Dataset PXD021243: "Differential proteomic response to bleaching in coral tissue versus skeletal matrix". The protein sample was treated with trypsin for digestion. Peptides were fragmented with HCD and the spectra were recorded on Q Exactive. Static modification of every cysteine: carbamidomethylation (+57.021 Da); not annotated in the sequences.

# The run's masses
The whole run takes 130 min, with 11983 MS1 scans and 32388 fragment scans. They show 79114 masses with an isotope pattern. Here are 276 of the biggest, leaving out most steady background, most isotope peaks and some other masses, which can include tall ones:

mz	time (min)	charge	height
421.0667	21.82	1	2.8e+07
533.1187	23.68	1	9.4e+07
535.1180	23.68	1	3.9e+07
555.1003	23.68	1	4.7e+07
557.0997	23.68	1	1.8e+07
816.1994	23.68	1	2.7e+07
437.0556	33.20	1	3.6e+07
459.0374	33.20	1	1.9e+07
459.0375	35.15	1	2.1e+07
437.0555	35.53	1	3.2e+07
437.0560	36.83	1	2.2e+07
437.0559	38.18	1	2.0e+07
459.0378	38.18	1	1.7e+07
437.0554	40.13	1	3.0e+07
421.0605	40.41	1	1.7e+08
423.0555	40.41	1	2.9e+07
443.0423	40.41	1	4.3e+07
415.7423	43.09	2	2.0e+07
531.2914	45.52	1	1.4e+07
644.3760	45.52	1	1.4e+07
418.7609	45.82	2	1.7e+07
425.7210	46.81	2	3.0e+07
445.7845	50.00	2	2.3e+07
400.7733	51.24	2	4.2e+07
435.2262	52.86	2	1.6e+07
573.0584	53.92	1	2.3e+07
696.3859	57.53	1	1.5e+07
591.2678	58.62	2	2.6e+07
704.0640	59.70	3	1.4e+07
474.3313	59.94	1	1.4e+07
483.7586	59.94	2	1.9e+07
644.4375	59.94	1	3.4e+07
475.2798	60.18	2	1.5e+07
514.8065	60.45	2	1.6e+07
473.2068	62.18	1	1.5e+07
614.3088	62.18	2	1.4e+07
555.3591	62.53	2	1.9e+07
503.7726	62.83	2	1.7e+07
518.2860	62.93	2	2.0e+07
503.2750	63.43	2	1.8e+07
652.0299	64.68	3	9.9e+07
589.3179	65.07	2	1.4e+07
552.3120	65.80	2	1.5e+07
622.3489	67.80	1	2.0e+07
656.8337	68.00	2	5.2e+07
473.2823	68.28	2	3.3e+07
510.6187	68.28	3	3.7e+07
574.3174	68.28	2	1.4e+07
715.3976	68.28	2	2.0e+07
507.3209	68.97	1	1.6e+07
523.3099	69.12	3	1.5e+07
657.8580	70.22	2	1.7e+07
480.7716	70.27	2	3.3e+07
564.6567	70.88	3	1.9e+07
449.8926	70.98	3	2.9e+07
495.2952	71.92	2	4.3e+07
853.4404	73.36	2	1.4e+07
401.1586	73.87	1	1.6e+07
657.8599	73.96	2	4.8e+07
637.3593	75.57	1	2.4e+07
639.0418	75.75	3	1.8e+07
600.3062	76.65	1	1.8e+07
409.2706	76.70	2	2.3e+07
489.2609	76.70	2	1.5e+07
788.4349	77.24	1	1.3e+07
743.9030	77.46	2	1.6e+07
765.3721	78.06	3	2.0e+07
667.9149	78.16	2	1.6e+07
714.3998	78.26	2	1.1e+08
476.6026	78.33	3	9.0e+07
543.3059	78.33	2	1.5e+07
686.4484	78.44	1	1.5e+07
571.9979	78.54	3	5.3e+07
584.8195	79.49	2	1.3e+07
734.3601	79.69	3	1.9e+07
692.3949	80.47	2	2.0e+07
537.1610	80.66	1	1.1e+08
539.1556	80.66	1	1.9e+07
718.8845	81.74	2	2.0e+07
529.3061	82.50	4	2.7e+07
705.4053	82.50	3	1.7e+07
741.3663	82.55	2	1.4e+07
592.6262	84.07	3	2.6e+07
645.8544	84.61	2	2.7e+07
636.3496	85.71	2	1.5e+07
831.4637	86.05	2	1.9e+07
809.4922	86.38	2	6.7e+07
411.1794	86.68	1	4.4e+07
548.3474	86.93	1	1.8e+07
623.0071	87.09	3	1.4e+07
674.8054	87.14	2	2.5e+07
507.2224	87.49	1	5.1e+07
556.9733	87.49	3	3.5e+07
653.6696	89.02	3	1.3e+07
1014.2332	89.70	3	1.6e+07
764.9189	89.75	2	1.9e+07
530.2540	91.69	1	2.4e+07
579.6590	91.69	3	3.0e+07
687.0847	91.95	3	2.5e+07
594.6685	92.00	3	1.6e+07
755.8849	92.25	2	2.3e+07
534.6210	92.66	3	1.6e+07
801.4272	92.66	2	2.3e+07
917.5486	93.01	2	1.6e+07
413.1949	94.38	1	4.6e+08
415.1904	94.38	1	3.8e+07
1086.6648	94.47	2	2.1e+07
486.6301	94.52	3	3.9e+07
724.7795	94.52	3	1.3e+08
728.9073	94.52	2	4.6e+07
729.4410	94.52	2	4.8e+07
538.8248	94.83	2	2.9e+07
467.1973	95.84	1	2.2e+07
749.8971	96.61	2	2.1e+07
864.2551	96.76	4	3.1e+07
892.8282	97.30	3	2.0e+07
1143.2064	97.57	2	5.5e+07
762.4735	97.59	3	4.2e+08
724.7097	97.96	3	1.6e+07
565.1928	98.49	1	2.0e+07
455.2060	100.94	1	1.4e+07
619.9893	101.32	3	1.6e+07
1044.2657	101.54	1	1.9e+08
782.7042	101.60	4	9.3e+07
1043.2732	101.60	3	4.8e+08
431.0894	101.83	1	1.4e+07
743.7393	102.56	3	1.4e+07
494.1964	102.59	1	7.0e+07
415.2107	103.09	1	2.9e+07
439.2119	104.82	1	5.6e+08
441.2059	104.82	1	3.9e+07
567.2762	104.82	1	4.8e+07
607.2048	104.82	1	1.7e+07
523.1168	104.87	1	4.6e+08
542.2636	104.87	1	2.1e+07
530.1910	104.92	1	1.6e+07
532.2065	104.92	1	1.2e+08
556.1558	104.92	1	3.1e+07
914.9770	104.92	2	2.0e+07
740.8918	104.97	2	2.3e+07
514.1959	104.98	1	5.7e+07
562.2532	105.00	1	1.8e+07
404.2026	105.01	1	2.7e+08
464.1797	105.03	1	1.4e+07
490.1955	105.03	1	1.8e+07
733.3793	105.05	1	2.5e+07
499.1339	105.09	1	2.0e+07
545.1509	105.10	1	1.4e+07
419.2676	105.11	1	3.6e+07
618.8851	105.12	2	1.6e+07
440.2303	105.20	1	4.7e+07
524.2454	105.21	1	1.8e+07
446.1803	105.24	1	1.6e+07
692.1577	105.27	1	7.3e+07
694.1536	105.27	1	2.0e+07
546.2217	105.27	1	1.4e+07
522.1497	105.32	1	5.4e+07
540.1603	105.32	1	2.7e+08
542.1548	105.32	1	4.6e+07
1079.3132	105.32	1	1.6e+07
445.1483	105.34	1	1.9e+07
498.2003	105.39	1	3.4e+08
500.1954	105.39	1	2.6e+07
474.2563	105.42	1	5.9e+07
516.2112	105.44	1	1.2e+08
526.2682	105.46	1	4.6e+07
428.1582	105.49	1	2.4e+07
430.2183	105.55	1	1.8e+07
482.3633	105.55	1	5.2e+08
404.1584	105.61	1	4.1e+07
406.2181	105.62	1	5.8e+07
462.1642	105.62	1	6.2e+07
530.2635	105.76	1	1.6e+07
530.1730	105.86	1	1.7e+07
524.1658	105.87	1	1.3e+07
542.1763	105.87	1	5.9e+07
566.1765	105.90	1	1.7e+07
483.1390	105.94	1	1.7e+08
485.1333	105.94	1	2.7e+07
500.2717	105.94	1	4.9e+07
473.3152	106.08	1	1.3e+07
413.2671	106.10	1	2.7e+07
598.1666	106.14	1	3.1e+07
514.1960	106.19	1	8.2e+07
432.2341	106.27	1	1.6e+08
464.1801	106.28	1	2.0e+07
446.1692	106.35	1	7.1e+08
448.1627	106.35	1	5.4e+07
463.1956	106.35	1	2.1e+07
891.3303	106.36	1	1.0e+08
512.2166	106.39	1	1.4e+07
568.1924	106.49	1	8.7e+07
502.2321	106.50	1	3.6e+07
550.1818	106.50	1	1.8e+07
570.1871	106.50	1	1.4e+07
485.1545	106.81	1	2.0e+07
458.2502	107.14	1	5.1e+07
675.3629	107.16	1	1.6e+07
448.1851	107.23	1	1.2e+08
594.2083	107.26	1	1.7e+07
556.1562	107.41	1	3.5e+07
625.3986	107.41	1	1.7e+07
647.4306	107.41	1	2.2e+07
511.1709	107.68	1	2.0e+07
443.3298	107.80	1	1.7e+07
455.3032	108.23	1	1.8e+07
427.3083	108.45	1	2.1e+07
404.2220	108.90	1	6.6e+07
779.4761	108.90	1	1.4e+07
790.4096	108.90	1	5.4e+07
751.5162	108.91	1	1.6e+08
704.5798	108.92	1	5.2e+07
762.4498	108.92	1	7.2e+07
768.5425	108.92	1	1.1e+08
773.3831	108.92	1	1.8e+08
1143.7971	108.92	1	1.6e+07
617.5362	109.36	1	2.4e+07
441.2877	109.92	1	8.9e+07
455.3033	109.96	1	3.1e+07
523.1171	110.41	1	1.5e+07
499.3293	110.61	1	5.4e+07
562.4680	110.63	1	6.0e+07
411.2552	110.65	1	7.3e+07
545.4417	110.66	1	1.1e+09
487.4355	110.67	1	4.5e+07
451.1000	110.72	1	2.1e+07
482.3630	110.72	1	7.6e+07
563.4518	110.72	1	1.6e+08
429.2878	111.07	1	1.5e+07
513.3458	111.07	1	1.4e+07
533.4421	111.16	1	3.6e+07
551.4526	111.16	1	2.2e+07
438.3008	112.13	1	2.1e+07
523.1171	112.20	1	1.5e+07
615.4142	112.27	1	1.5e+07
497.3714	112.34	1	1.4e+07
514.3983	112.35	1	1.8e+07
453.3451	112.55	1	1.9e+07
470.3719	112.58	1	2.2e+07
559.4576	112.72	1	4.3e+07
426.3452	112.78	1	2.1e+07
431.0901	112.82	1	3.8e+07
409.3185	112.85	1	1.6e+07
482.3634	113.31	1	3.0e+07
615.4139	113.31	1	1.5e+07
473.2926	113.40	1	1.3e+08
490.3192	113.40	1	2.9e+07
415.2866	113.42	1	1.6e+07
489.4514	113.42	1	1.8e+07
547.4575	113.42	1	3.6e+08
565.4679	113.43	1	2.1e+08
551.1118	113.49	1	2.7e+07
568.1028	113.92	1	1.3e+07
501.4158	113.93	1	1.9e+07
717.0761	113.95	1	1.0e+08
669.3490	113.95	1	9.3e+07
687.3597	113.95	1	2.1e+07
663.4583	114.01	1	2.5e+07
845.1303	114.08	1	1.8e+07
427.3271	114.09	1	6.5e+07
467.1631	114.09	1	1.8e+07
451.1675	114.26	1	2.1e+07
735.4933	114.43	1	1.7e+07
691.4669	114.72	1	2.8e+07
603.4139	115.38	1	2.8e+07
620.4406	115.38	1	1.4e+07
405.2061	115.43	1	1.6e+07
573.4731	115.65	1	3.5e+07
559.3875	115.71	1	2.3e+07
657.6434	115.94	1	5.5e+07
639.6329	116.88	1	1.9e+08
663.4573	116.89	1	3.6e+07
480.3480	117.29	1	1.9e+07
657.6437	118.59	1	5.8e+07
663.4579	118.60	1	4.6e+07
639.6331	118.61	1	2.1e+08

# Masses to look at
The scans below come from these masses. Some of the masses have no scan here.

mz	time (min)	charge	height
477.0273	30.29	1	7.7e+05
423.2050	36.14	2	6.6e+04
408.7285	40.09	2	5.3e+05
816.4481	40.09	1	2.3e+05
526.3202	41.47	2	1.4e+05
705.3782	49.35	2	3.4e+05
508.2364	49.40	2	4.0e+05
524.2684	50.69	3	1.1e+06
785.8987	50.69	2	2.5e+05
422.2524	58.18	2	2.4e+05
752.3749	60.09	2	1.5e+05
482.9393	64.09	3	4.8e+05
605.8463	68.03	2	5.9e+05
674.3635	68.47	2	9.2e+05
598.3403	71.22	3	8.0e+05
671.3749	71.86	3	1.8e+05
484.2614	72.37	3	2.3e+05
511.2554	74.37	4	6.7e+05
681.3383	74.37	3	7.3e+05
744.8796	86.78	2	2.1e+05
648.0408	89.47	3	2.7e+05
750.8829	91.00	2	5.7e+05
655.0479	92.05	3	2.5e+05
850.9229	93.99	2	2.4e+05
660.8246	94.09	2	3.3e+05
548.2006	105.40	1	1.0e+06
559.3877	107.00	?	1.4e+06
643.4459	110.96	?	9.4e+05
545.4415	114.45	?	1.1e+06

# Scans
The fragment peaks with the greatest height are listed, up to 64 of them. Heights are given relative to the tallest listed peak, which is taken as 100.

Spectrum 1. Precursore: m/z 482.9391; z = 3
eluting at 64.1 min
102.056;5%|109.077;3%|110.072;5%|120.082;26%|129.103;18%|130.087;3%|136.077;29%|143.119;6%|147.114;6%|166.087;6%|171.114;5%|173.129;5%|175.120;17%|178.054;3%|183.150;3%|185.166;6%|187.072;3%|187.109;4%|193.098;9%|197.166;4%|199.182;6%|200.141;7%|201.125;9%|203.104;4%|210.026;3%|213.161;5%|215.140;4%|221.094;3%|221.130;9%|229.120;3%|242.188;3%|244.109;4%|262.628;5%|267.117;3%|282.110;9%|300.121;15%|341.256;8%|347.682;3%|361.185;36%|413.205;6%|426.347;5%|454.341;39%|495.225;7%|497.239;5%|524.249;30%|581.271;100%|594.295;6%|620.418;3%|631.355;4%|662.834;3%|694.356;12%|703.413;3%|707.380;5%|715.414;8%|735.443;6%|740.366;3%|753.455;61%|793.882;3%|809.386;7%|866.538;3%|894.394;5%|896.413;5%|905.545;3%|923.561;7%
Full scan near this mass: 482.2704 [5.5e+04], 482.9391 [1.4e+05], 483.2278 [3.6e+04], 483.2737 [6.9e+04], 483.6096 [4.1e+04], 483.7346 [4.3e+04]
Proposed peptides:
1. KLVVPSELGYGER | firm, 99%
What each peak is: 102.056 imm. E; 136.077 imm. Y; 143.119 int(LG-CO); 171.114 int(LG); 175.120 y1+; 185.166 int(LV-CO); 187.072 int(GE); 193.098 int(GY-CO); 213.161 int(LV); 221.094 int(GY); 242.188 b2+; 262.628 y4++; 341.256 b3+; 347.682 y6++; 361.185 y3+; 413.205 int(VPSE); 524.249 y4+; 581.271 y5+; 694.356 y6+; 735.443 b7-H2O+; 753.455 b7+; 866.538 b8+; 905.545 b9-H2O+; 923.561 b9+

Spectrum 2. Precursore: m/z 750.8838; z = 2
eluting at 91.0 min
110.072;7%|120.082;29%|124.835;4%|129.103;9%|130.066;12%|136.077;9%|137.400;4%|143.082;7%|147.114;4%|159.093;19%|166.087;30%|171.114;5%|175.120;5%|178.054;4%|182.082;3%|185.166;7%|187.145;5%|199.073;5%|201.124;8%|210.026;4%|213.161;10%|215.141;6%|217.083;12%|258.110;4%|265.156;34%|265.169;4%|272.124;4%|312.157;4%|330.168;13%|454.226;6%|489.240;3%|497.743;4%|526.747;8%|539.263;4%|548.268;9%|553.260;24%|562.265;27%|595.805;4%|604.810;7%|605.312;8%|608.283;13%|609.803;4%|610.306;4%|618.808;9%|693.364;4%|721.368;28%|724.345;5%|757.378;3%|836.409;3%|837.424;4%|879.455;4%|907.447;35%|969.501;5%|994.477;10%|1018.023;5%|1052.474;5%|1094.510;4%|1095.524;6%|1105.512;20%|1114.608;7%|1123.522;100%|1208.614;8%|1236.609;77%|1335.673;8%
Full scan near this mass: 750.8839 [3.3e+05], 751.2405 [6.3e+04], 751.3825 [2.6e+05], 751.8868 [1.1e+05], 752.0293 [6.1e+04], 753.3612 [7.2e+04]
Proposed peptides:
1. AAEQAHLWSELVF | firm, 99%
What each peak is: 110.072 imm. H; 120.082 imm. F; 143.082 b2+; 159.093 imm. W; 166.087 y1+; 185.166 int(LV-CO); 199.073 int(SE-H2O); 213.161 int(LV); 217.083 int(SE); 258.110 int(EQ); 265.156 y2+; 272.124 b3+; 312.157 int(SEL-H2O); 330.168 int(SEL); 454.226 b8++; 497.743 b9++; 553.260 b10-H2O++; 562.265 b10++; 608.283 b6+; 609.803 b11-H2O++; 610.306 b11-H2O++ M+1; 618.808 b11++; 721.368 b7+; 879.455 a8+; 907.447 b8+; 994.477 b9+; 1095.524 a10+; 1105.512 b10-H2O+; 1123.522 b10+; 1208.614 a11+; 1236.609 b11+; 1335.673 b12+

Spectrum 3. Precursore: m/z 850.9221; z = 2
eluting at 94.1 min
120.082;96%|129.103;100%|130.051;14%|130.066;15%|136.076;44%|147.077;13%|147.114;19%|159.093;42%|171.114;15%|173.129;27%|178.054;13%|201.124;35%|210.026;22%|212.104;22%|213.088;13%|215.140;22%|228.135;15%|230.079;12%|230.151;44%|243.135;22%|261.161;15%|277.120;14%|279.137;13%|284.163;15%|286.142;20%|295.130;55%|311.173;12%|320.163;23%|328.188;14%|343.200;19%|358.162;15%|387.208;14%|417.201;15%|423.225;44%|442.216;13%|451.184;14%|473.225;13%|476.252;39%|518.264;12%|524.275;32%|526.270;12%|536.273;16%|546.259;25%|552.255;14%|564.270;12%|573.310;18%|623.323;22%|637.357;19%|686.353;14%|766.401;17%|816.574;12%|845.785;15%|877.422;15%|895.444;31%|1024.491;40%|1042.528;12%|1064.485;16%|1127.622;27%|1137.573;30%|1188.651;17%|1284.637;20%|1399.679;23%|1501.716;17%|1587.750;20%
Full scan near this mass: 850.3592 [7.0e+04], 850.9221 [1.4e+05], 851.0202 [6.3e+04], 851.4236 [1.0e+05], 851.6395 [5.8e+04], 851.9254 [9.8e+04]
Proposed peptides:
1. ISTDFLEEEITKFE | firm, 99%
What each peak is: 120.082 imm. F; 130.051 y1-H2O+; 173.129 a2+; 201.124 b2+; 215.140 int(IT); 230.151 int(TK); 243.135 int(LE); 261.161 int(FL); 277.120 y2-H2O+; 284.163 b3-H2O+; 295.130 y2+; 417.201 b4+; 423.225 y3+; 451.184 int(STDF); 473.225 int(EEIT); 524.275 y4+; 536.273 a5+; 546.259 b5-H2O+; 564.270 b5+; 637.357 y5+; 766.401 y6+; 895.444 y7+; 1024.491 y8+; 1064.485 b9+; 1137.573 y9+; 1284.637 y10+; 1399.679 y11+; 1587.750 y13+

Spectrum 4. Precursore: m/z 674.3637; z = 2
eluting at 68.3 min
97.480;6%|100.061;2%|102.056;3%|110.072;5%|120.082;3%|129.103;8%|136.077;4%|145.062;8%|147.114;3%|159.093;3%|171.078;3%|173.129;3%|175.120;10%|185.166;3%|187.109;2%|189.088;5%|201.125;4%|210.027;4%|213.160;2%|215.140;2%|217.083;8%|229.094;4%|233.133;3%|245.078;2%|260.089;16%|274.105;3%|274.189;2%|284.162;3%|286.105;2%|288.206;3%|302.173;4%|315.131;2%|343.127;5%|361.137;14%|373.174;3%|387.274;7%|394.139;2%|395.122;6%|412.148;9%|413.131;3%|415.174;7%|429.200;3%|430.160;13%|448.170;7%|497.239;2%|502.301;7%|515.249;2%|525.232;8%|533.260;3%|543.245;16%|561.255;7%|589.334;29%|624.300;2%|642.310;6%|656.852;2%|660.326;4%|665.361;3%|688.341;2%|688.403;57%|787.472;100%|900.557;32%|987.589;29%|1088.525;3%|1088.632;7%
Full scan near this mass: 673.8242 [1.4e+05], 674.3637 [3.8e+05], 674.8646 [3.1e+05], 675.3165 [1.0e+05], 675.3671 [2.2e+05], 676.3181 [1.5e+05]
Proposed peptides:
1. SGDTSIVVSDIVR | firm, 99%
What each peak is: 145.062 b2+; 171.078 int(TS-H2O); 173.129 int(SI-CO); 175.120 y1+; 185.166 int(IV-CO); 187.109 int(VS); 189.088 int(TS); 201.125 int(SI); 213.160 int(IV); 217.083 int(DT); 260.089 b3+; 274.105 int(GDT); 274.189 y2+; 284.162 int(TSI-H2O); 302.173 int(TSI); 343.127 b4-H2O+; 361.137 b4+; 387.274 y3+; 430.160 b5-H2O+; 448.170 b5+; 502.301 y4+; 533.260 a6+; 543.245 b6-H2O+; 561.255 b6+; 589.334 y5+; 642.310 b7-H2O+; 660.326 b7+; 665.361 parent-H2O++; 688.403 y6+; 787.472 y7+; 900.557 y8+; 987.589 y9+; 1088.632 y10+

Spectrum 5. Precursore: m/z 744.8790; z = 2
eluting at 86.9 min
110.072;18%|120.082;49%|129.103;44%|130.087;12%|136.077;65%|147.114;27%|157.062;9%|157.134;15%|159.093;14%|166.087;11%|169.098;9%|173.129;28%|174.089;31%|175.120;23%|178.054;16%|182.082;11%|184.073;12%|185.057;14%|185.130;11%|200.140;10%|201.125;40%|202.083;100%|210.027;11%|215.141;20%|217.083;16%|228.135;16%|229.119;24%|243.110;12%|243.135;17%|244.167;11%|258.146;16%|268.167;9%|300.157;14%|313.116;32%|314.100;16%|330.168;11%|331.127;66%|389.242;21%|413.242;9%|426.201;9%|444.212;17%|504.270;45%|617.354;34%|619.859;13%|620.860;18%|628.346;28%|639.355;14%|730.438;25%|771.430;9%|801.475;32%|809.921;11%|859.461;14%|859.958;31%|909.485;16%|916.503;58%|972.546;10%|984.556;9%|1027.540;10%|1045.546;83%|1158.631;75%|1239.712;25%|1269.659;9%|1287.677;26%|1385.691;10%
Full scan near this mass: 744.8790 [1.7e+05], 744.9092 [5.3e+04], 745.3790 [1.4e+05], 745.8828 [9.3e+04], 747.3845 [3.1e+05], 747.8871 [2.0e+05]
Proposed peptides:
1. NSELEDALIDLEK | firm, 99%
What each peak is: 129.103 y1-H2O+; 130.087 y1-NH3+; 147.114 y1+; 157.134 int(AL-CO); 174.089 a2+; 184.073 b2-H2O+; 185.057 b2-NH3+; 185.130 int(AL); 201.125 int(ID-CO); 202.083 b2+; 215.141 int(EL-CO); 217.083 int(SE); 229.119 int(ID); 243.135 int(EL); 258.146 y2-H2O+; 300.157 int(DAL); 313.116 b3-H2O+; 314.100 b3-NH3+; 330.168 int(SEL); 331.127 b3+; 389.242 y3+; 413.242 int(DALI); 426.201 b4-H2O+; 444.212 b4+; 504.270 y4+; 617.354 y5+; 730.438 y6+; 801.475 y7+; 916.503 y8+; 1027.540 y9-H2O+; 1045.546 y9+; 1158.631 y10+; 1269.659 y11-H2O+; 1287.677 y11+

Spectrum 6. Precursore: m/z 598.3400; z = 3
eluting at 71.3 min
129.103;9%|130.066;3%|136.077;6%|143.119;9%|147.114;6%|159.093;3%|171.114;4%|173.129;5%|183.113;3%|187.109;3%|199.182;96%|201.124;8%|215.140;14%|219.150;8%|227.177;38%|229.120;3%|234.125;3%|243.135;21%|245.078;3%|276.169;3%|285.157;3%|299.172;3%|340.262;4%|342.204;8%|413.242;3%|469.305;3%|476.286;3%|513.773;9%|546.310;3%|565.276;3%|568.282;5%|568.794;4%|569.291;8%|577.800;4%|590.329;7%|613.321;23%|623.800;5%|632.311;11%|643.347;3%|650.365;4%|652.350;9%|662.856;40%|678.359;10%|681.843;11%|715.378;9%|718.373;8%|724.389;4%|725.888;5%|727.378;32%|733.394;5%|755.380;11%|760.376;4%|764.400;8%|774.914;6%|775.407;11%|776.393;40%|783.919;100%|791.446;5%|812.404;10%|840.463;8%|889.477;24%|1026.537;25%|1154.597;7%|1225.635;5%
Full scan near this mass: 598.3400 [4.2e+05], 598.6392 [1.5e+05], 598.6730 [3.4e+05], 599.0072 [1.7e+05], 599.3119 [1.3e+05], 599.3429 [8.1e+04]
Proposed peptides:
1. LILEVAQHLGENTVRT | firm, 99%
What each peak is: 143.119 int(VA-CO); 171.114 int(VA); 173.129 int(TV-CO); 183.113 int(TV-H2O); 199.182 a2+; 201.124 int(TV); 215.140 int(LE-CO); 227.177 b2+; 229.120 int(EV); 243.135 int(LE); 276.169 y2+; 299.172 int(VAQ); 340.262 b3+; 342.204 int(LEV); 413.242 int(LEVA); 469.305 b4+; 476.286 y4+; 513.773 y9++; 568.794 y10-H2O++; 569.291 y10-NH3++; 577.800 y10++; 590.329 y5+; 613.321 y11++; 650.365 b12-H2O++; 662.856 y12++; 718.373 y13-H2O++; 727.378 y13++; 774.914 y14-H2O++; 775.407 y14-NH3++; 776.393 y7+; 783.919 y14++; 840.463 y15++; 889.477 y8+; 1026.537 y9+; 1154.597 y10+; 1225.635 y11+

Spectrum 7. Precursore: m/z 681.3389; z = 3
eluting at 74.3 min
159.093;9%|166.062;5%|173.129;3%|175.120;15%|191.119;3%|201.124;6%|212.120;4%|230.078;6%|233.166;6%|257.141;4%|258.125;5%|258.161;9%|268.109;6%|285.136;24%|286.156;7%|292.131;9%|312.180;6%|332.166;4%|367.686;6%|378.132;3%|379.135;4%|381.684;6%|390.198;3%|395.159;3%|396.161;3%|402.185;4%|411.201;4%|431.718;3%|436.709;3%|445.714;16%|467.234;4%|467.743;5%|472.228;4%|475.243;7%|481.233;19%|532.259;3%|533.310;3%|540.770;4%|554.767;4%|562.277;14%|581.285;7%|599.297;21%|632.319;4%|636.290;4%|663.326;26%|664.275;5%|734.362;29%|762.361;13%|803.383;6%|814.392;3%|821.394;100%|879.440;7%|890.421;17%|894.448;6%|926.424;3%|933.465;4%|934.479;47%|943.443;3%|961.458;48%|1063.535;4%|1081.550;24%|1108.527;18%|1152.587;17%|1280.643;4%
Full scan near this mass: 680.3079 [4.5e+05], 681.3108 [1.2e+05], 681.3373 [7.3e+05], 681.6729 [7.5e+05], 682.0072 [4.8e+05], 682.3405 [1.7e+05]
Proposed peptides:
1. FHGGTVYQAFLSATSYHR | firm, 99%
What each peak is: 173.129 int(TV-CO); 175.120 y1+; 201.124 int(TV); 257.141 a2+; 285.136 b2+; 292.131 int(YQ); 312.180 y2+; 332.166 y5++; 367.686 y6++; 381.684 b7++; 411.201 y7++; 436.709 b8-H2O++; 445.714 b8++; 467.743 y8++; 472.228 b9-H2O++; 475.243 y3+; 481.233 b9++; 554.767 b10++; 562.277 y4+; 581.285 b6-H2O+; 599.297 b6+; 632.319 y11-NH3++; 663.326 y5+; 734.362 y6+; 762.361 b7+; 803.383 y7-H2O+; 821.394 y7+; 879.440 y16++; 890.421 b8+; 933.465 a9+; 934.479 y8+; 943.443 b9-H2O+; 961.458 b9+; 1063.535 y9-H2O+; 1081.550 y9+; 1108.527 b10+; 1152.587 y10+; 1280.643 y11+

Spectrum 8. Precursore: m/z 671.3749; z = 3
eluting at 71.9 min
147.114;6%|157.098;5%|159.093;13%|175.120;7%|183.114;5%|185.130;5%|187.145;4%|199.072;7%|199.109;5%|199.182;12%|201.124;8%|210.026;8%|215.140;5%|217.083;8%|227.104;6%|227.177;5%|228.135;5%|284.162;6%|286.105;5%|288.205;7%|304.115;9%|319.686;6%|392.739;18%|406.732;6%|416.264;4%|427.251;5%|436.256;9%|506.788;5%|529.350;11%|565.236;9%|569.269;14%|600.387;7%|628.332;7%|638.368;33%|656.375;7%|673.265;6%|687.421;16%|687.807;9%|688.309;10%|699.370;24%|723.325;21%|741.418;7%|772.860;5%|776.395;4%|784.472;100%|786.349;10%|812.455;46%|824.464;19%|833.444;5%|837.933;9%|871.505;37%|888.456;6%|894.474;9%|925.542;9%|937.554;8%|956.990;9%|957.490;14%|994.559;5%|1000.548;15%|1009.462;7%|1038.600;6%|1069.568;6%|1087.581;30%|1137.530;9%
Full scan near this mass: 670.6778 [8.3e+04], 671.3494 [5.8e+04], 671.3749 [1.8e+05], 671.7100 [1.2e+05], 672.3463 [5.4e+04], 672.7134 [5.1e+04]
Proposed peptides:
1. ALKEAADIISESPSALQLR | firm, 99%
What each peak is: 175.120 y1+; 183.114 int(IS-H2O); 185.130 b2+; 199.072 int(SE-H2O); 199.182 int(II-CO); 201.124 int(IS); 217.083 int(SE); 227.177 int(II); 284.162 b6-NH3++; 286.105 int(SES-H2O); 288.205 y2+; 304.115 int(SES); 392.739 y7++; 406.732 b8++; 416.264 y3+; 427.251 y8-H2O++; 436.256 y8++; 506.788 b10++; 529.350 y4+; 600.387 y5+; 687.421 y6+; 699.370 b7+; 784.472 y7+; 812.455 b8+; 871.505 y8+; 925.542 b9+; 994.559 b10-H2O+; 1000.548 y9+; 1069.568 y10-H2O+; 1087.581 y10+

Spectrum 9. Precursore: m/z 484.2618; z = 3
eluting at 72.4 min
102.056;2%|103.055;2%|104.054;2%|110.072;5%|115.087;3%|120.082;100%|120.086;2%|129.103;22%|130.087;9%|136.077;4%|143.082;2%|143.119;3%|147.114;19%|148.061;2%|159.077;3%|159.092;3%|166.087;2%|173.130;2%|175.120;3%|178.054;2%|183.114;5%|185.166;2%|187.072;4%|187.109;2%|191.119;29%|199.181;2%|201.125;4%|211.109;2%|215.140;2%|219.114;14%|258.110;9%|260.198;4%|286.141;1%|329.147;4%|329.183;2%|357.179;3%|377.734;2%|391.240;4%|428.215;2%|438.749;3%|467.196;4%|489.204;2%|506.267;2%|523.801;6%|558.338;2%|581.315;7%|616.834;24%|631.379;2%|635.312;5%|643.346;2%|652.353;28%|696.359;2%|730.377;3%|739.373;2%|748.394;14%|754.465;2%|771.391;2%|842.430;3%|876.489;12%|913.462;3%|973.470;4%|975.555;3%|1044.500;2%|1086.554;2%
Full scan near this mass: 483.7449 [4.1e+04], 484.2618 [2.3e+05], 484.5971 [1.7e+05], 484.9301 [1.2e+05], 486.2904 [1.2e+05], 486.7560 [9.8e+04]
Proposed peptides:
1. FAADAVKLEDMIK | firm, 99%
What each peak is: 102.056 imm. E; 104.054 imm. M; 115.087 int(AA-CO); 120.082 imm. F; 129.103 y1-H2O+; 130.087 y1-NH3+; 143.082 int(AA); 147.114 y1+; 159.077 int(AD-CO); 187.072 int(AD); 191.119 a2+; 219.114 b2+; 258.110 int(AAD); 260.198 y2+; 286.141 int(DAV); 329.147 int(AADA); 357.179 int(ADAV); 391.240 y3+; 438.749 y7++; 489.204 int(LEDM); 506.267 y4+; 523.801 y9++; 581.315 y10++; 616.834 y11++; 635.312 y5+; 643.346 y12-H2O++; 652.353 y12++; 730.377 y6-H2O+; 748.394 y6+; 876.489 y7+; 975.555 y8+

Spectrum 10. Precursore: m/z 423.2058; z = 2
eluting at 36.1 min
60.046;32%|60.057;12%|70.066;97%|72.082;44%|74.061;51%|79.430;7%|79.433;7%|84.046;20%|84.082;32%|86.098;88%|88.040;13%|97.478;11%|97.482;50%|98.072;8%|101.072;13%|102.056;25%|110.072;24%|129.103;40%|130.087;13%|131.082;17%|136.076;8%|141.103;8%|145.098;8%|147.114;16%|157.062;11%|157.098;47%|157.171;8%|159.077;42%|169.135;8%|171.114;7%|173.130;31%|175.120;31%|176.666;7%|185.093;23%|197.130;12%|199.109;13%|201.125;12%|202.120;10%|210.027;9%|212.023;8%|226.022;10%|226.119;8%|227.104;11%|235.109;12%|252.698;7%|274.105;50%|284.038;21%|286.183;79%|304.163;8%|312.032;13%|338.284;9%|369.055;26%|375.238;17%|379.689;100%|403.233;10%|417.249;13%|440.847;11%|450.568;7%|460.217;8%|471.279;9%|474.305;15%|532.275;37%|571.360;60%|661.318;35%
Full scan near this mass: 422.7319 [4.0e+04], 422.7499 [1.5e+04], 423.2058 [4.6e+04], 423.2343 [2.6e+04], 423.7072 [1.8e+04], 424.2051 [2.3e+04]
Proposed peptides:
1. SPEDIER | firm, 98%
What each peak is: 60.046 a1+; 70.066 imm. P; 84.046 imm. E-H2O; 86.098 imm. L/I; 88.040 imm. D; 102.056 imm. E; 157.098 a2+; 175.120 y1+; 185.093 b2+; 304.163 y2+; 379.689 y6++; 417.249 y3+; 532.275 y4+; 661.318 y5+

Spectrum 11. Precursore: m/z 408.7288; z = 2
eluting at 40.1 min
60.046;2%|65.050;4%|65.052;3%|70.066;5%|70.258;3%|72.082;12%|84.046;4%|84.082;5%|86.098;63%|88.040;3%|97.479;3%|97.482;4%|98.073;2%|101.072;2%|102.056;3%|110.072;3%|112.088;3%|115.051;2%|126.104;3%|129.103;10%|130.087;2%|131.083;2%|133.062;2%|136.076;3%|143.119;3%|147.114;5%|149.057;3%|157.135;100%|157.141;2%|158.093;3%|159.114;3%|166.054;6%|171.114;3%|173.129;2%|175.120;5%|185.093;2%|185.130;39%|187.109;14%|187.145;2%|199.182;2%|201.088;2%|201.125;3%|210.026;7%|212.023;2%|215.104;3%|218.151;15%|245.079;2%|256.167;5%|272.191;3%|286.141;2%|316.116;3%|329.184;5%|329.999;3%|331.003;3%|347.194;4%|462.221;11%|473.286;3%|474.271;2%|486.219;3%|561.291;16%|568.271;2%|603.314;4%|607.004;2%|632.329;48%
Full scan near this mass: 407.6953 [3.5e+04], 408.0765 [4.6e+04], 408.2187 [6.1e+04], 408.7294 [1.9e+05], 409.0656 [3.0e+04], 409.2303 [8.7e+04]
Proposed peptides:
1. ALAVDEAK | firm, 99%
What each peak is: 72.082 imm. V; 84.046 imm. E-H2O; 84.082 imm. K-NH3; 86.098 imm. L/I; 88.040 imm. D; 102.056 imm. E; 129.103 y1-H2O+; 130.087 y1-NH3+; 143.119 int(AV-CO); 147.114 y1+; 157.135 a2+; 171.114 int(AV); 185.130 b2+; 187.109 int(VD-CO); 201.088 int(EA); 201.125 y2-NH3+; 215.104 int(VD); 218.151 y2+; 245.079 int(DE); 256.167 b3+; 286.141 int(AVD); 316.116 int(DEA); 329.184 y3-H2O+; 347.194 y3+; 462.221 y4+; 561.291 y5+; 632.329 y6+

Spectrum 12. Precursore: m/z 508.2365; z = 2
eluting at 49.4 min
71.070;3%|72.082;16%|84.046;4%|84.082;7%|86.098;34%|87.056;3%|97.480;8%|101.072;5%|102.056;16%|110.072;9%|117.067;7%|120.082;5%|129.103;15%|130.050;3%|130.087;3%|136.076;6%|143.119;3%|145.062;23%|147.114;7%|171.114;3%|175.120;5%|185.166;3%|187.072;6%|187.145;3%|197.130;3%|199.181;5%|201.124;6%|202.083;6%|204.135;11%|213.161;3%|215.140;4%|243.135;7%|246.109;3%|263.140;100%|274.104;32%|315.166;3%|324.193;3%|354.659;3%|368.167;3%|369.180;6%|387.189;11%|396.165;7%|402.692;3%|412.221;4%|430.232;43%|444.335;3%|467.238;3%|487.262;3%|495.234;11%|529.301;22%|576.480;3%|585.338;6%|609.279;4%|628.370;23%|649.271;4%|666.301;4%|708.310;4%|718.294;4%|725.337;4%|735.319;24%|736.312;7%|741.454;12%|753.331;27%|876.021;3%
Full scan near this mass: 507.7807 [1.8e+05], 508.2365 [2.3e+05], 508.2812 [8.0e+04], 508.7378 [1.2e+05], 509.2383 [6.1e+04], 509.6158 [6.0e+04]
Proposed peptides:
1. SGNHVNGSPF | firm, 99%
What each peak is: 72.082 imm. V; 87.056 imm. N; 110.072 imm. H; 117.067 a2+; 120.082 imm. F; 145.062 b2+; 263.140 y2+; 368.167 b8-H2O++; 396.165 b4+; 467.238 a5+; 495.234 b5+; 609.279 b6+; 649.271 b7-NH3+; 666.301 b7+; 725.337 a8+; 735.319 b8-H2O+; 736.312 b8-NH3+; 753.331 b8+

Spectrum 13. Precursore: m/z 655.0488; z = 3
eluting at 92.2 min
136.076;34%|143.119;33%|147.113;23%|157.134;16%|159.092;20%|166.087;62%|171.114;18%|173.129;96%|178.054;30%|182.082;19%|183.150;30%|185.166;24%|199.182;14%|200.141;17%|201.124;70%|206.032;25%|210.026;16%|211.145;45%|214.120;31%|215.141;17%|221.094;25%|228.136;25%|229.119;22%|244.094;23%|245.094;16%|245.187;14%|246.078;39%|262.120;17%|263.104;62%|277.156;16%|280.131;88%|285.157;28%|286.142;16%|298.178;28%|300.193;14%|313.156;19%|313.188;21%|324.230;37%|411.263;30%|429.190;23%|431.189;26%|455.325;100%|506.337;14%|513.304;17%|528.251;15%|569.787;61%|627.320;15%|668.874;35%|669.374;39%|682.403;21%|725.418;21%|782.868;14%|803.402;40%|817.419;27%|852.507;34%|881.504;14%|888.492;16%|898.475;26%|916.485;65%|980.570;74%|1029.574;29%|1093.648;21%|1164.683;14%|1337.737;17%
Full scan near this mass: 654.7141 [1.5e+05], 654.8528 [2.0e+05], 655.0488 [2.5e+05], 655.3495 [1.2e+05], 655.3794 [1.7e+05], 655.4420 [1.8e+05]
Proposed peptides:
1. TVVNVLGDAIGAGIVAHLSR via the M+1 peak | good, 90%
What each peak is: 173.129 a2+; 201.124 b2+; 244.094 int(GDA); 286.142 int(LGD); 300.193 b3+; 313.188 int(VVN); 513.304 b5+; 668.874 y14++; 669.374 y14++ M+1; 682.403 y6+; 725.418 y15++; 852.507 y8+; 881.504 y18++; 980.570 y10+; 1093.648 y11+; 1164.683 y12+

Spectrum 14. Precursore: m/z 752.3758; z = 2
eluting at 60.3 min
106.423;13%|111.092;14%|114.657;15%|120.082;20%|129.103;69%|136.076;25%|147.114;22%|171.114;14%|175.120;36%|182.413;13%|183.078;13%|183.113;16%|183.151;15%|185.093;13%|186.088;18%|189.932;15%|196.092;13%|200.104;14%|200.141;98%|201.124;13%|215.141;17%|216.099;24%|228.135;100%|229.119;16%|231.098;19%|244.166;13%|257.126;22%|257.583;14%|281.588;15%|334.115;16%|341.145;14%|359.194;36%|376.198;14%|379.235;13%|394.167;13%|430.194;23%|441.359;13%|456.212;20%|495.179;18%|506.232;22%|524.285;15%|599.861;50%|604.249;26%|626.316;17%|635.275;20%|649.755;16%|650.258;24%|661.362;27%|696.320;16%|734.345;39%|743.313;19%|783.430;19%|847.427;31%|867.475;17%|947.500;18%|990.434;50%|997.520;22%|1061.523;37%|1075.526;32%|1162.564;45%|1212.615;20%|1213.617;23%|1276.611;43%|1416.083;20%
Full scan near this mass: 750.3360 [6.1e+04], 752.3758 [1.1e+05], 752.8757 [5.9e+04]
Proposed peptides:
1. NLNTDVIVEM(+15.99)PDK | firm, 99%
What each peak is: 129.103 y1-H2O+; 147.114 y1+; 200.141 a2+; 228.135 b2+; 359.194 y3+; 430.194 int(NTDV); 506.232 y4+; 635.275 y5+; 734.345 y6+; 783.430 y7-CH4SO+; 847.427 y7+; 997.520 y9-CH4SO+; 1061.523 y9+; 1162.564 y10+; 1212.615 y11-CH4SO+; 1213.617 y11-CH4SO+ M+1; 1276.611 y11+

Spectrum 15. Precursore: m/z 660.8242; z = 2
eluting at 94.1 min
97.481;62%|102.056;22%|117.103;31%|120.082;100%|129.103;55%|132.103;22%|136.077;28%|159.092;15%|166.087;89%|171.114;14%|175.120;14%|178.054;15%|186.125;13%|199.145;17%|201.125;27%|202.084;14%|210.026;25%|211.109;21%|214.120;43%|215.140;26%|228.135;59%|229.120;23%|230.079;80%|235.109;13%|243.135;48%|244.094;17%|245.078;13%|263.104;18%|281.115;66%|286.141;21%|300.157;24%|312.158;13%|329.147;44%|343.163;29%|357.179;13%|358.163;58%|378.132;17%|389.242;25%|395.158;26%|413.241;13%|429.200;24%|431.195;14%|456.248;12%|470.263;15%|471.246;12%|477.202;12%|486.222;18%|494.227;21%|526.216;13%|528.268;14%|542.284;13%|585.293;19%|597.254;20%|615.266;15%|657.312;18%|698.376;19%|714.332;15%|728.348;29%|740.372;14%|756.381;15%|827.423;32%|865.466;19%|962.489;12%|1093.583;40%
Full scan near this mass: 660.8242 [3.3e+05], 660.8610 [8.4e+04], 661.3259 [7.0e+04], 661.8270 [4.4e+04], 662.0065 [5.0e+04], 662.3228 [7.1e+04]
Proposed peptides:
1. LEDLADAVVNDF | firm, 99%
What each peak is: 102.056 imm. E; 120.082 imm. F; 166.087 y1+; 215.140 a2+; 243.135 b2+; 263.104 y2-H2O+; 281.115 y2+; 286.141 int(DAV); 300.157 int(DLA); 329.147 int(VND); 357.179 int(ADAV); 358.163 b3+; 378.132 y3-NH3+; 395.158 y3+; 429.200 int(EDLA); 471.246 b4+; 477.202 y4-NH3+; 494.227 y4+; 542.284 b5+; 657.312 b6+; 728.348 b7+; 827.423 b8+

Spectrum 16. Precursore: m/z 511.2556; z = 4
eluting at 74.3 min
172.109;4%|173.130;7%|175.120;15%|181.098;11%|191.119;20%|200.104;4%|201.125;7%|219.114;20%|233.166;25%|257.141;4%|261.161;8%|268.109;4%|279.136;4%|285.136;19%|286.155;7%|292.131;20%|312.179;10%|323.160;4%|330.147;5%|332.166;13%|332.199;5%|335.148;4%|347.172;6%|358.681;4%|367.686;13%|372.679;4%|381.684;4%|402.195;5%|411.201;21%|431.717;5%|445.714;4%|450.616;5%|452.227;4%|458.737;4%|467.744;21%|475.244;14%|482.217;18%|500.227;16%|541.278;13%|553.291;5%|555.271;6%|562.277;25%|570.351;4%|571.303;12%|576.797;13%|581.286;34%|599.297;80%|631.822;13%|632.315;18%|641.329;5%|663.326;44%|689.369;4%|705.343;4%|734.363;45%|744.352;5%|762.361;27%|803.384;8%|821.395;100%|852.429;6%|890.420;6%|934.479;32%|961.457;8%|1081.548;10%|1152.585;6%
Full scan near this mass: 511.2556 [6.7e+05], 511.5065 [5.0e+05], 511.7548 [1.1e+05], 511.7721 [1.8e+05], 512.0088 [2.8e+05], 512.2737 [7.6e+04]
Same neutral mass as scan 7, at another charge and at about the same time. Recurring here: that scan's y6+, y6++, y7+, y7++, y8+, y8++, y9+ and y10+.
Proposed peptides:
1. FHGGTVYQAFLSATSYHR | firm, 99%
What each peak is: 172.109 int(QA-CO); 173.130 int(TV-CO); 175.120 y1+; 191.119 int(AF-CO); 200.104 int(QA); 201.125 int(TV); 219.114 int(AF); 233.166 int(FL-CO); 257.141 a2+; 261.161 int(FL); 285.136 b2+; 292.131 int(YQ); 312.179 y2+; 323.160 y5-H2O++; 332.166 y5++; 332.199 int(AFL); 347.172 int(QAF); 358.681 y6-H2O++; 367.686 y6++; 372.679 b7-H2O++; 381.684 b7++; 402.195 y7-H2O++; 411.201 y7++; 445.714 b8++; 458.737 y8-H2O++; 467.744 y8++; 475.244 y3+; 482.217 b5-H2O+; 500.227 b5+; 541.278 y9++; 562.277 y4+; 571.303 a6+; 576.797 y10++; 581.286 b6-H2O+; 599.297 b6+; 631.822 y11-H2O++; 632.315 y17+++; 663.326 y5+; 734.363 y6+; 744.352 b7-H2O+; 762.361 b7+; 803.384 y7-H2O+; 821.395 y7+; 890.420 b8+; 934.479 y8+; 961.457 b9+; 1081.548 y9+; 1152.585 y10+

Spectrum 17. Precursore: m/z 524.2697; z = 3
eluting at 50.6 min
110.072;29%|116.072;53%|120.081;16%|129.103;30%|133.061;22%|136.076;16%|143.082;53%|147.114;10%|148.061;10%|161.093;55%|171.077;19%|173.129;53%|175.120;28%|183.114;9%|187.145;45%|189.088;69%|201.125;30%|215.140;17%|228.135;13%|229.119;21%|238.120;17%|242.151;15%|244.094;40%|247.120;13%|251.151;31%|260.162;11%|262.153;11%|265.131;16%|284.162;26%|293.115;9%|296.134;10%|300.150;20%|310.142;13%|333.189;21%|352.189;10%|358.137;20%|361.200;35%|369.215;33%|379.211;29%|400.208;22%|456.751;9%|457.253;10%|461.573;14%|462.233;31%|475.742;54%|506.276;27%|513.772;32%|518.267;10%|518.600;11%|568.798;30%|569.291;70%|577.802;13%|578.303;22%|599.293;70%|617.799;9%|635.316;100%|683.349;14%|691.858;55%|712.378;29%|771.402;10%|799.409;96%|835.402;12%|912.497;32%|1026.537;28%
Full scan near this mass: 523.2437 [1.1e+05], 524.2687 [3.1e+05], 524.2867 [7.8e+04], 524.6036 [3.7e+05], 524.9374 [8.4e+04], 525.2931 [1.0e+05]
Proposed peptides:
1. STLDQNLSLHEASR | firm, 99%
What each peak is: 110.072 imm. H; 161.093 a2+; 171.077 b2-H2O+; 173.129 int(LS-CO); 175.120 y1+; 183.114 int(LS-H2O); 187.145 int(TL-CO); 189.088 b2+; 201.125 int(LS); 215.140 int(TL); 228.135 int(NL); 229.119 int(LD); 244.094 int(DQ); 251.151 int(LH); 262.153 y2+; 284.162 b3-H2O+; 300.150 y5++; 333.189 y3+; 358.137 int(DQN); 400.208 y7++; 456.751 y8++; 457.253 y8++ M+1; 461.573 y12+++; 462.233 y4+; 513.772 y9++; 518.267 parent-H2O+++; 518.600 parent-H2O+++ M+1; 568.798 y10-H2O++; 569.291 y10-NH3++; 577.802 y10++; 599.293 y5+; 635.316 y11++; 683.349 y12-NH3++; 691.858 y12++; 712.378 y6+; 799.409 y7+; 912.497 y8+; 1026.537 y9+

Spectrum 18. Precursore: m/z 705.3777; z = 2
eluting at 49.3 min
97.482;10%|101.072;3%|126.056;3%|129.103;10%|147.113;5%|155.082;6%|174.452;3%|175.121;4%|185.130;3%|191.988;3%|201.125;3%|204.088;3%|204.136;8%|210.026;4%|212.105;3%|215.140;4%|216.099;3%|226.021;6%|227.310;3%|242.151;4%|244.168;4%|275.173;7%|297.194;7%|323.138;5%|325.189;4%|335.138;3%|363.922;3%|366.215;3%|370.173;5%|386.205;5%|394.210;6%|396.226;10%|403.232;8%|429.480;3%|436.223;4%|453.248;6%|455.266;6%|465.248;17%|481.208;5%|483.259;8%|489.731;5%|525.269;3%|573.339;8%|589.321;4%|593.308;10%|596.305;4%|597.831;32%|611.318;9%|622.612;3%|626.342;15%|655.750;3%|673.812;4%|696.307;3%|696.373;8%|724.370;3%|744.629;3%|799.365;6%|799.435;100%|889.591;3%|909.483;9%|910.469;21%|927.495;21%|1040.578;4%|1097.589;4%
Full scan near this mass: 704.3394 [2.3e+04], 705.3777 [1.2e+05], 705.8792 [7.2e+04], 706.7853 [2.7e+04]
Proposed peptides:
1. ASGPGLQPEGIQAGK | firm, 99%
What each peak is: 101.072 imm. Q; 129.103 y1-H2O+; 147.113 y1+; 155.082 int(GP); 204.136 y2+; 212.105 int(GPG); 216.099 b3+; 242.151 int(LQ); 275.173 y3+; 325.189 int(GPGL); 370.173 b5+; 386.205 y4-NH3+; 396.226 int(PGLQ); 403.232 y4+; 455.266 a6+; 465.248 b6-H2O+; 483.259 b6+; 525.269 int(PEGIQ); 573.339 y6+; 589.321 y12-NH3++; 593.308 b7-H2O+; 596.305 int(PEGIQA); 597.831 y12++; 611.318 b7+; 626.342 y13++; 696.373 parent-H2O++; 799.435 y8+; 909.483 y9-H2O+; 910.469 y9-NH3+; 927.495 y9+; 1040.578 y10+

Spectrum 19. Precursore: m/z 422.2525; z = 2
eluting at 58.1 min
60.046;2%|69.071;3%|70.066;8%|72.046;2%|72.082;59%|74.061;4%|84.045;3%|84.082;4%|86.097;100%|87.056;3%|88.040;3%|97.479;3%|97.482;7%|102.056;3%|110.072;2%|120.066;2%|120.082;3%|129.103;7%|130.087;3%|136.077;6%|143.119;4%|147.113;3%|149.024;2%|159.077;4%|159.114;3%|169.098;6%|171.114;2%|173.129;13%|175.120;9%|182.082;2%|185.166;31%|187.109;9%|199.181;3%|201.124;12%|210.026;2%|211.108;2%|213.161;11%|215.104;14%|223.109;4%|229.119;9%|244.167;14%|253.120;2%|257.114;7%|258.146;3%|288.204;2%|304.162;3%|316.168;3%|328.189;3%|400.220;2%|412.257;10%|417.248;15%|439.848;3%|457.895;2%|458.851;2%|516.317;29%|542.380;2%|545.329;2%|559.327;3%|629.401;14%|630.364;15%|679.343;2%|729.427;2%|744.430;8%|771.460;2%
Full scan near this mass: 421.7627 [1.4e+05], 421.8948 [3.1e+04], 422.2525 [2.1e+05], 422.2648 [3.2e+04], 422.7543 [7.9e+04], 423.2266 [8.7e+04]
Proposed peptides:
1. VDIVLER | firm, 99%
What each peak is: 72.082 imm. V; 84.045 imm. E-H2O; 86.097 imm. L/I; 88.040 imm. D; 102.056 imm. E; 175.120 y1+; 185.166 int(IV-CO); 187.109 a2+; 201.124 int(DI-CO); 213.161 int(IV); 215.104 b2+; 229.119 int(DI); 304.162 y2+; 328.189 b3+; 400.220 y3-NH3+; 417.248 y3+; 516.317 y4+; 629.401 y5+; 744.430 y6+

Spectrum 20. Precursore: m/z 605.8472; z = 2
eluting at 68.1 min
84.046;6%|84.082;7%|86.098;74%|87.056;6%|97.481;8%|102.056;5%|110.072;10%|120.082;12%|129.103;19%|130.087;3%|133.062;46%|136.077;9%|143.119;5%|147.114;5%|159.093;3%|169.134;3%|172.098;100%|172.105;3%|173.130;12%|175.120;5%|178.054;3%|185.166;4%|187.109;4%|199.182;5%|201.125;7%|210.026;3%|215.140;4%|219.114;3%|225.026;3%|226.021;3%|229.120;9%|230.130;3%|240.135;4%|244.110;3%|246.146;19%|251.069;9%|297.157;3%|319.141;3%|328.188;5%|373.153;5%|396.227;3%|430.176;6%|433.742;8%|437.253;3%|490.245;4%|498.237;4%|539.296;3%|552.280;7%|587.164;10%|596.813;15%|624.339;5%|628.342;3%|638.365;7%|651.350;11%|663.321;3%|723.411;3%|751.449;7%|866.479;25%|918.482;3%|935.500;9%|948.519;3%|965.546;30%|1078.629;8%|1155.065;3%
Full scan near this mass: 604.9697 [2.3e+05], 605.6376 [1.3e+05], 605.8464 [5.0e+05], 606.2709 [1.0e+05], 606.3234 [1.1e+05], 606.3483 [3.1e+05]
Proposed peptides:
1. KNPQAVLDVLN | firm, 99%
What each peak is: 84.046 imm. Q-NH3; 84.082 imm. K-NH3; 86.098 imm. L/I; 87.056 imm. N; 133.062 y1+; 229.120 y2-NH3+; 246.146 y2+; 297.157 int(PQA); 328.188 y3-NH3+; 396.227 int(PQAV); 433.742 b8++; 539.296 b5+; 624.339 int(PQAVLD); 638.365 b6+; 751.449 b7+; 866.479 b8+; 948.519 b9-NH3+; 965.546 b9+; 1078.629 b10+

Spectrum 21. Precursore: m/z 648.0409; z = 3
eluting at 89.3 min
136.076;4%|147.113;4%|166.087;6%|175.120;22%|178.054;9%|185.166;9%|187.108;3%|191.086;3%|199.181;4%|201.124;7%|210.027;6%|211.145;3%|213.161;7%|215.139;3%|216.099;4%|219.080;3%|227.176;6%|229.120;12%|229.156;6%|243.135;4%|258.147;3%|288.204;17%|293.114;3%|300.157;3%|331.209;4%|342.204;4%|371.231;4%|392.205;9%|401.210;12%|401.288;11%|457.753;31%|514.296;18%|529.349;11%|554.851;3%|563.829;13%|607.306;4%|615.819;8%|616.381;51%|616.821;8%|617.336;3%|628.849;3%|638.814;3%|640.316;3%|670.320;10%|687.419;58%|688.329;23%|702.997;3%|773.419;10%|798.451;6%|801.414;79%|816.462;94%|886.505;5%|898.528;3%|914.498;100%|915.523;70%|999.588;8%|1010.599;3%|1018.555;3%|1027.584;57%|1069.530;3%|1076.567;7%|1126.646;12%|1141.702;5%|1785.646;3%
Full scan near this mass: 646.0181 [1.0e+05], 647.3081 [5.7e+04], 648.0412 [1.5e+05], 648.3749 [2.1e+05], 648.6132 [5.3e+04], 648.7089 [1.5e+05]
Proposed peptides:
1. RVEESSILLVEASQILR | firm, 99%
What each peak is: 175.120 y1+; 185.166 int(LV-CO); 199.181 int(IL-CO); 201.124 int(SI); 213.161 int(LV); 216.099 int(SQ); 227.176 int(IL); 229.120 int(VE); 288.204 y2+; 300.157 int(VEA); 342.204 int(LVE); 392.205 b7-H2O++; 401.210 b7++; 401.288 y3+; 457.753 b8++; 514.296 b9++; 529.349 y4+; 563.829 b10++; 616.381 y5+; 670.320 b6-H2O+; 687.419 y6+; 688.329 b6+; 773.419 a7+; 798.451 y7-H2O+; 801.414 b7+; 816.462 y7+; 886.505 a8+; 914.498 b8+; 915.523 y8+; 999.588 a9+; 1010.599 y9-H2O+; 1027.584 b9+; 1126.646 b10+; 1141.702 y10+

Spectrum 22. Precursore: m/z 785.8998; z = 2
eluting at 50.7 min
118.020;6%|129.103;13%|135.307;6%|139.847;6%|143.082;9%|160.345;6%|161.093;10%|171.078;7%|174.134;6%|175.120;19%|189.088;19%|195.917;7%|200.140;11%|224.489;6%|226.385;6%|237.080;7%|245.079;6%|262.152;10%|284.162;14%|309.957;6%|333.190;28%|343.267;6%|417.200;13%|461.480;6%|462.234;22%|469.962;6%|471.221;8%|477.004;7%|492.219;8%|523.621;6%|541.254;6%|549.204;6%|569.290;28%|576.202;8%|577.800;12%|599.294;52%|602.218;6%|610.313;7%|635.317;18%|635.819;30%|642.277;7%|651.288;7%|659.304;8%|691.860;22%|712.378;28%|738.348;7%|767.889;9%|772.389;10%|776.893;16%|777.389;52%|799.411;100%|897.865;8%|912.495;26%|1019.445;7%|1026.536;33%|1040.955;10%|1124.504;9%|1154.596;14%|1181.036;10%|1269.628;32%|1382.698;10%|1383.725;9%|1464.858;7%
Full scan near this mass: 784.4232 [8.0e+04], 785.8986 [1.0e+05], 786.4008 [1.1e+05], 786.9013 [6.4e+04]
The same neutral mass as scan 17, at another charge and at about the same time. Shared peaks include scan 17's y5+, y6+, y7+, y8+, y9+, y10++, y11++ and y12++.
Proposed peptides:
1. STLDQNLSLHEASR | firm, 99%
What each peak is: 161.093 a2+; 171.078 b2-H2O+; 175.120 y1+; 189.088 b2+; 262.152 y2+; 284.162 b3-H2O+; 333.190 y3+; 417.200 b4+; 462.234 y4+; 471.221 int(LDQN); 569.290 y10-NH3++; 577.800 y10++; 599.294 y5+; 635.317 y11++; 642.277 b6-NH3+; 659.304 b6+; 691.860 y12++; 712.378 y6+; 772.389 b7+; 776.893 parent-H2O++; 777.389 parent-NH3++; 799.411 y7+; 912.495 y8+; 1026.536 y9+; 1154.596 y10+; 1269.628 y11+; 1382.698 y12+

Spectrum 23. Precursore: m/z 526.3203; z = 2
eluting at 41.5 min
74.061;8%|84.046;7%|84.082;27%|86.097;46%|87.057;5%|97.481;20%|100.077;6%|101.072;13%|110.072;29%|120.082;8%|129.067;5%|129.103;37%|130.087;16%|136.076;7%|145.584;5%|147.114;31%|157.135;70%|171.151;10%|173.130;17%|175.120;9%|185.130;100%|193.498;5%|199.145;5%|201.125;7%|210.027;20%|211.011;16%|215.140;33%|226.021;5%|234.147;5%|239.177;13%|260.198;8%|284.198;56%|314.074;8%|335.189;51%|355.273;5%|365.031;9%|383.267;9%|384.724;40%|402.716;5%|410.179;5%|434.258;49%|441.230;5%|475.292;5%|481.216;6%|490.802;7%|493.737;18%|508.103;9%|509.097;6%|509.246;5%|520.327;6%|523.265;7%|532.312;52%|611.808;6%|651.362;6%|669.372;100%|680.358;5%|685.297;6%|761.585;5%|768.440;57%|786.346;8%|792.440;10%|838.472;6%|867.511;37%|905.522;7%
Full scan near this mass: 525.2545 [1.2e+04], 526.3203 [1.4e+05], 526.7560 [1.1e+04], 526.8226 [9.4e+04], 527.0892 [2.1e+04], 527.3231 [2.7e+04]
Proposed peptides:
1. AIVVHGSQLK | firm, 99%
What each peak is: 84.046 imm. Q-NH3; 84.082 imm. K-NH3; 86.097 imm. L/I; 101.072 imm. Q; 110.072 imm. H; 129.103 y1-H2O+; 130.087 y1-NH3+; 147.114 y1+; 157.135 a2+; 171.151 int(VV-CO); 185.130 b2+; 199.145 int(VV); 260.198 y2+; 284.198 b3+; 335.189 y6++; 355.273 a4+; 383.267 b4+; 384.724 y7++; 410.179 int(HGSQ); 434.258 y8++; 475.292 y4+; 490.802 y9++; 520.327 b5+; 532.312 y5+; 651.362 y6-H2O+; 669.372 y6+; 768.440 y7+; 792.440 b8+; 867.511 y8+; 905.522 b9+

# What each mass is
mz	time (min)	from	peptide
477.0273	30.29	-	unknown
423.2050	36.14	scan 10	SPEDIER
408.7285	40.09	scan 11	ALAVDEAK
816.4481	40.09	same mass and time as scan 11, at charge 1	ALAVDEAK
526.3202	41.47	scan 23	AIVVHGSQLK
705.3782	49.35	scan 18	ASGPGLQPEGIQAGK
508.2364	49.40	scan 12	SGNHVNGSPF
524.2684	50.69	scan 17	STLDQNLSLHEASR
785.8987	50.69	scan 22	STLDQNLSLHEASR
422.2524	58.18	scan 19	VDIVLER
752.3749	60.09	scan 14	NLNTDVIVEM(+15.99)PDK
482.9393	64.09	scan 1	KLVVPSELGYGER
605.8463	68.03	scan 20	KNPQAVLDVLN
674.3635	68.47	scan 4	SGDTSIVVSDIVR
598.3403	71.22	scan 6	LILEVAQHLGENTVRT
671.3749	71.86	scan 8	ALKEAADIISESPSALQLR
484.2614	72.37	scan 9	FAADAVKLEDMIK
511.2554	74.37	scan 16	FHGGTVYQAFLSATSYHR
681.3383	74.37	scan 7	FHGGTVYQAFLSATSYHR
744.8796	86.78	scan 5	NSELEDALIDLEK
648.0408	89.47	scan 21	RVEESSILLVEASQILR
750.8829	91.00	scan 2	AAEQAHLWSELVF
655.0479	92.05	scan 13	TVVNVLGDAIGAGIVAHLSR via the M+1 peak
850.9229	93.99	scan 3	ISTDFLEEEITKFE
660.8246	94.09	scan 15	LEDLADAVVNDF
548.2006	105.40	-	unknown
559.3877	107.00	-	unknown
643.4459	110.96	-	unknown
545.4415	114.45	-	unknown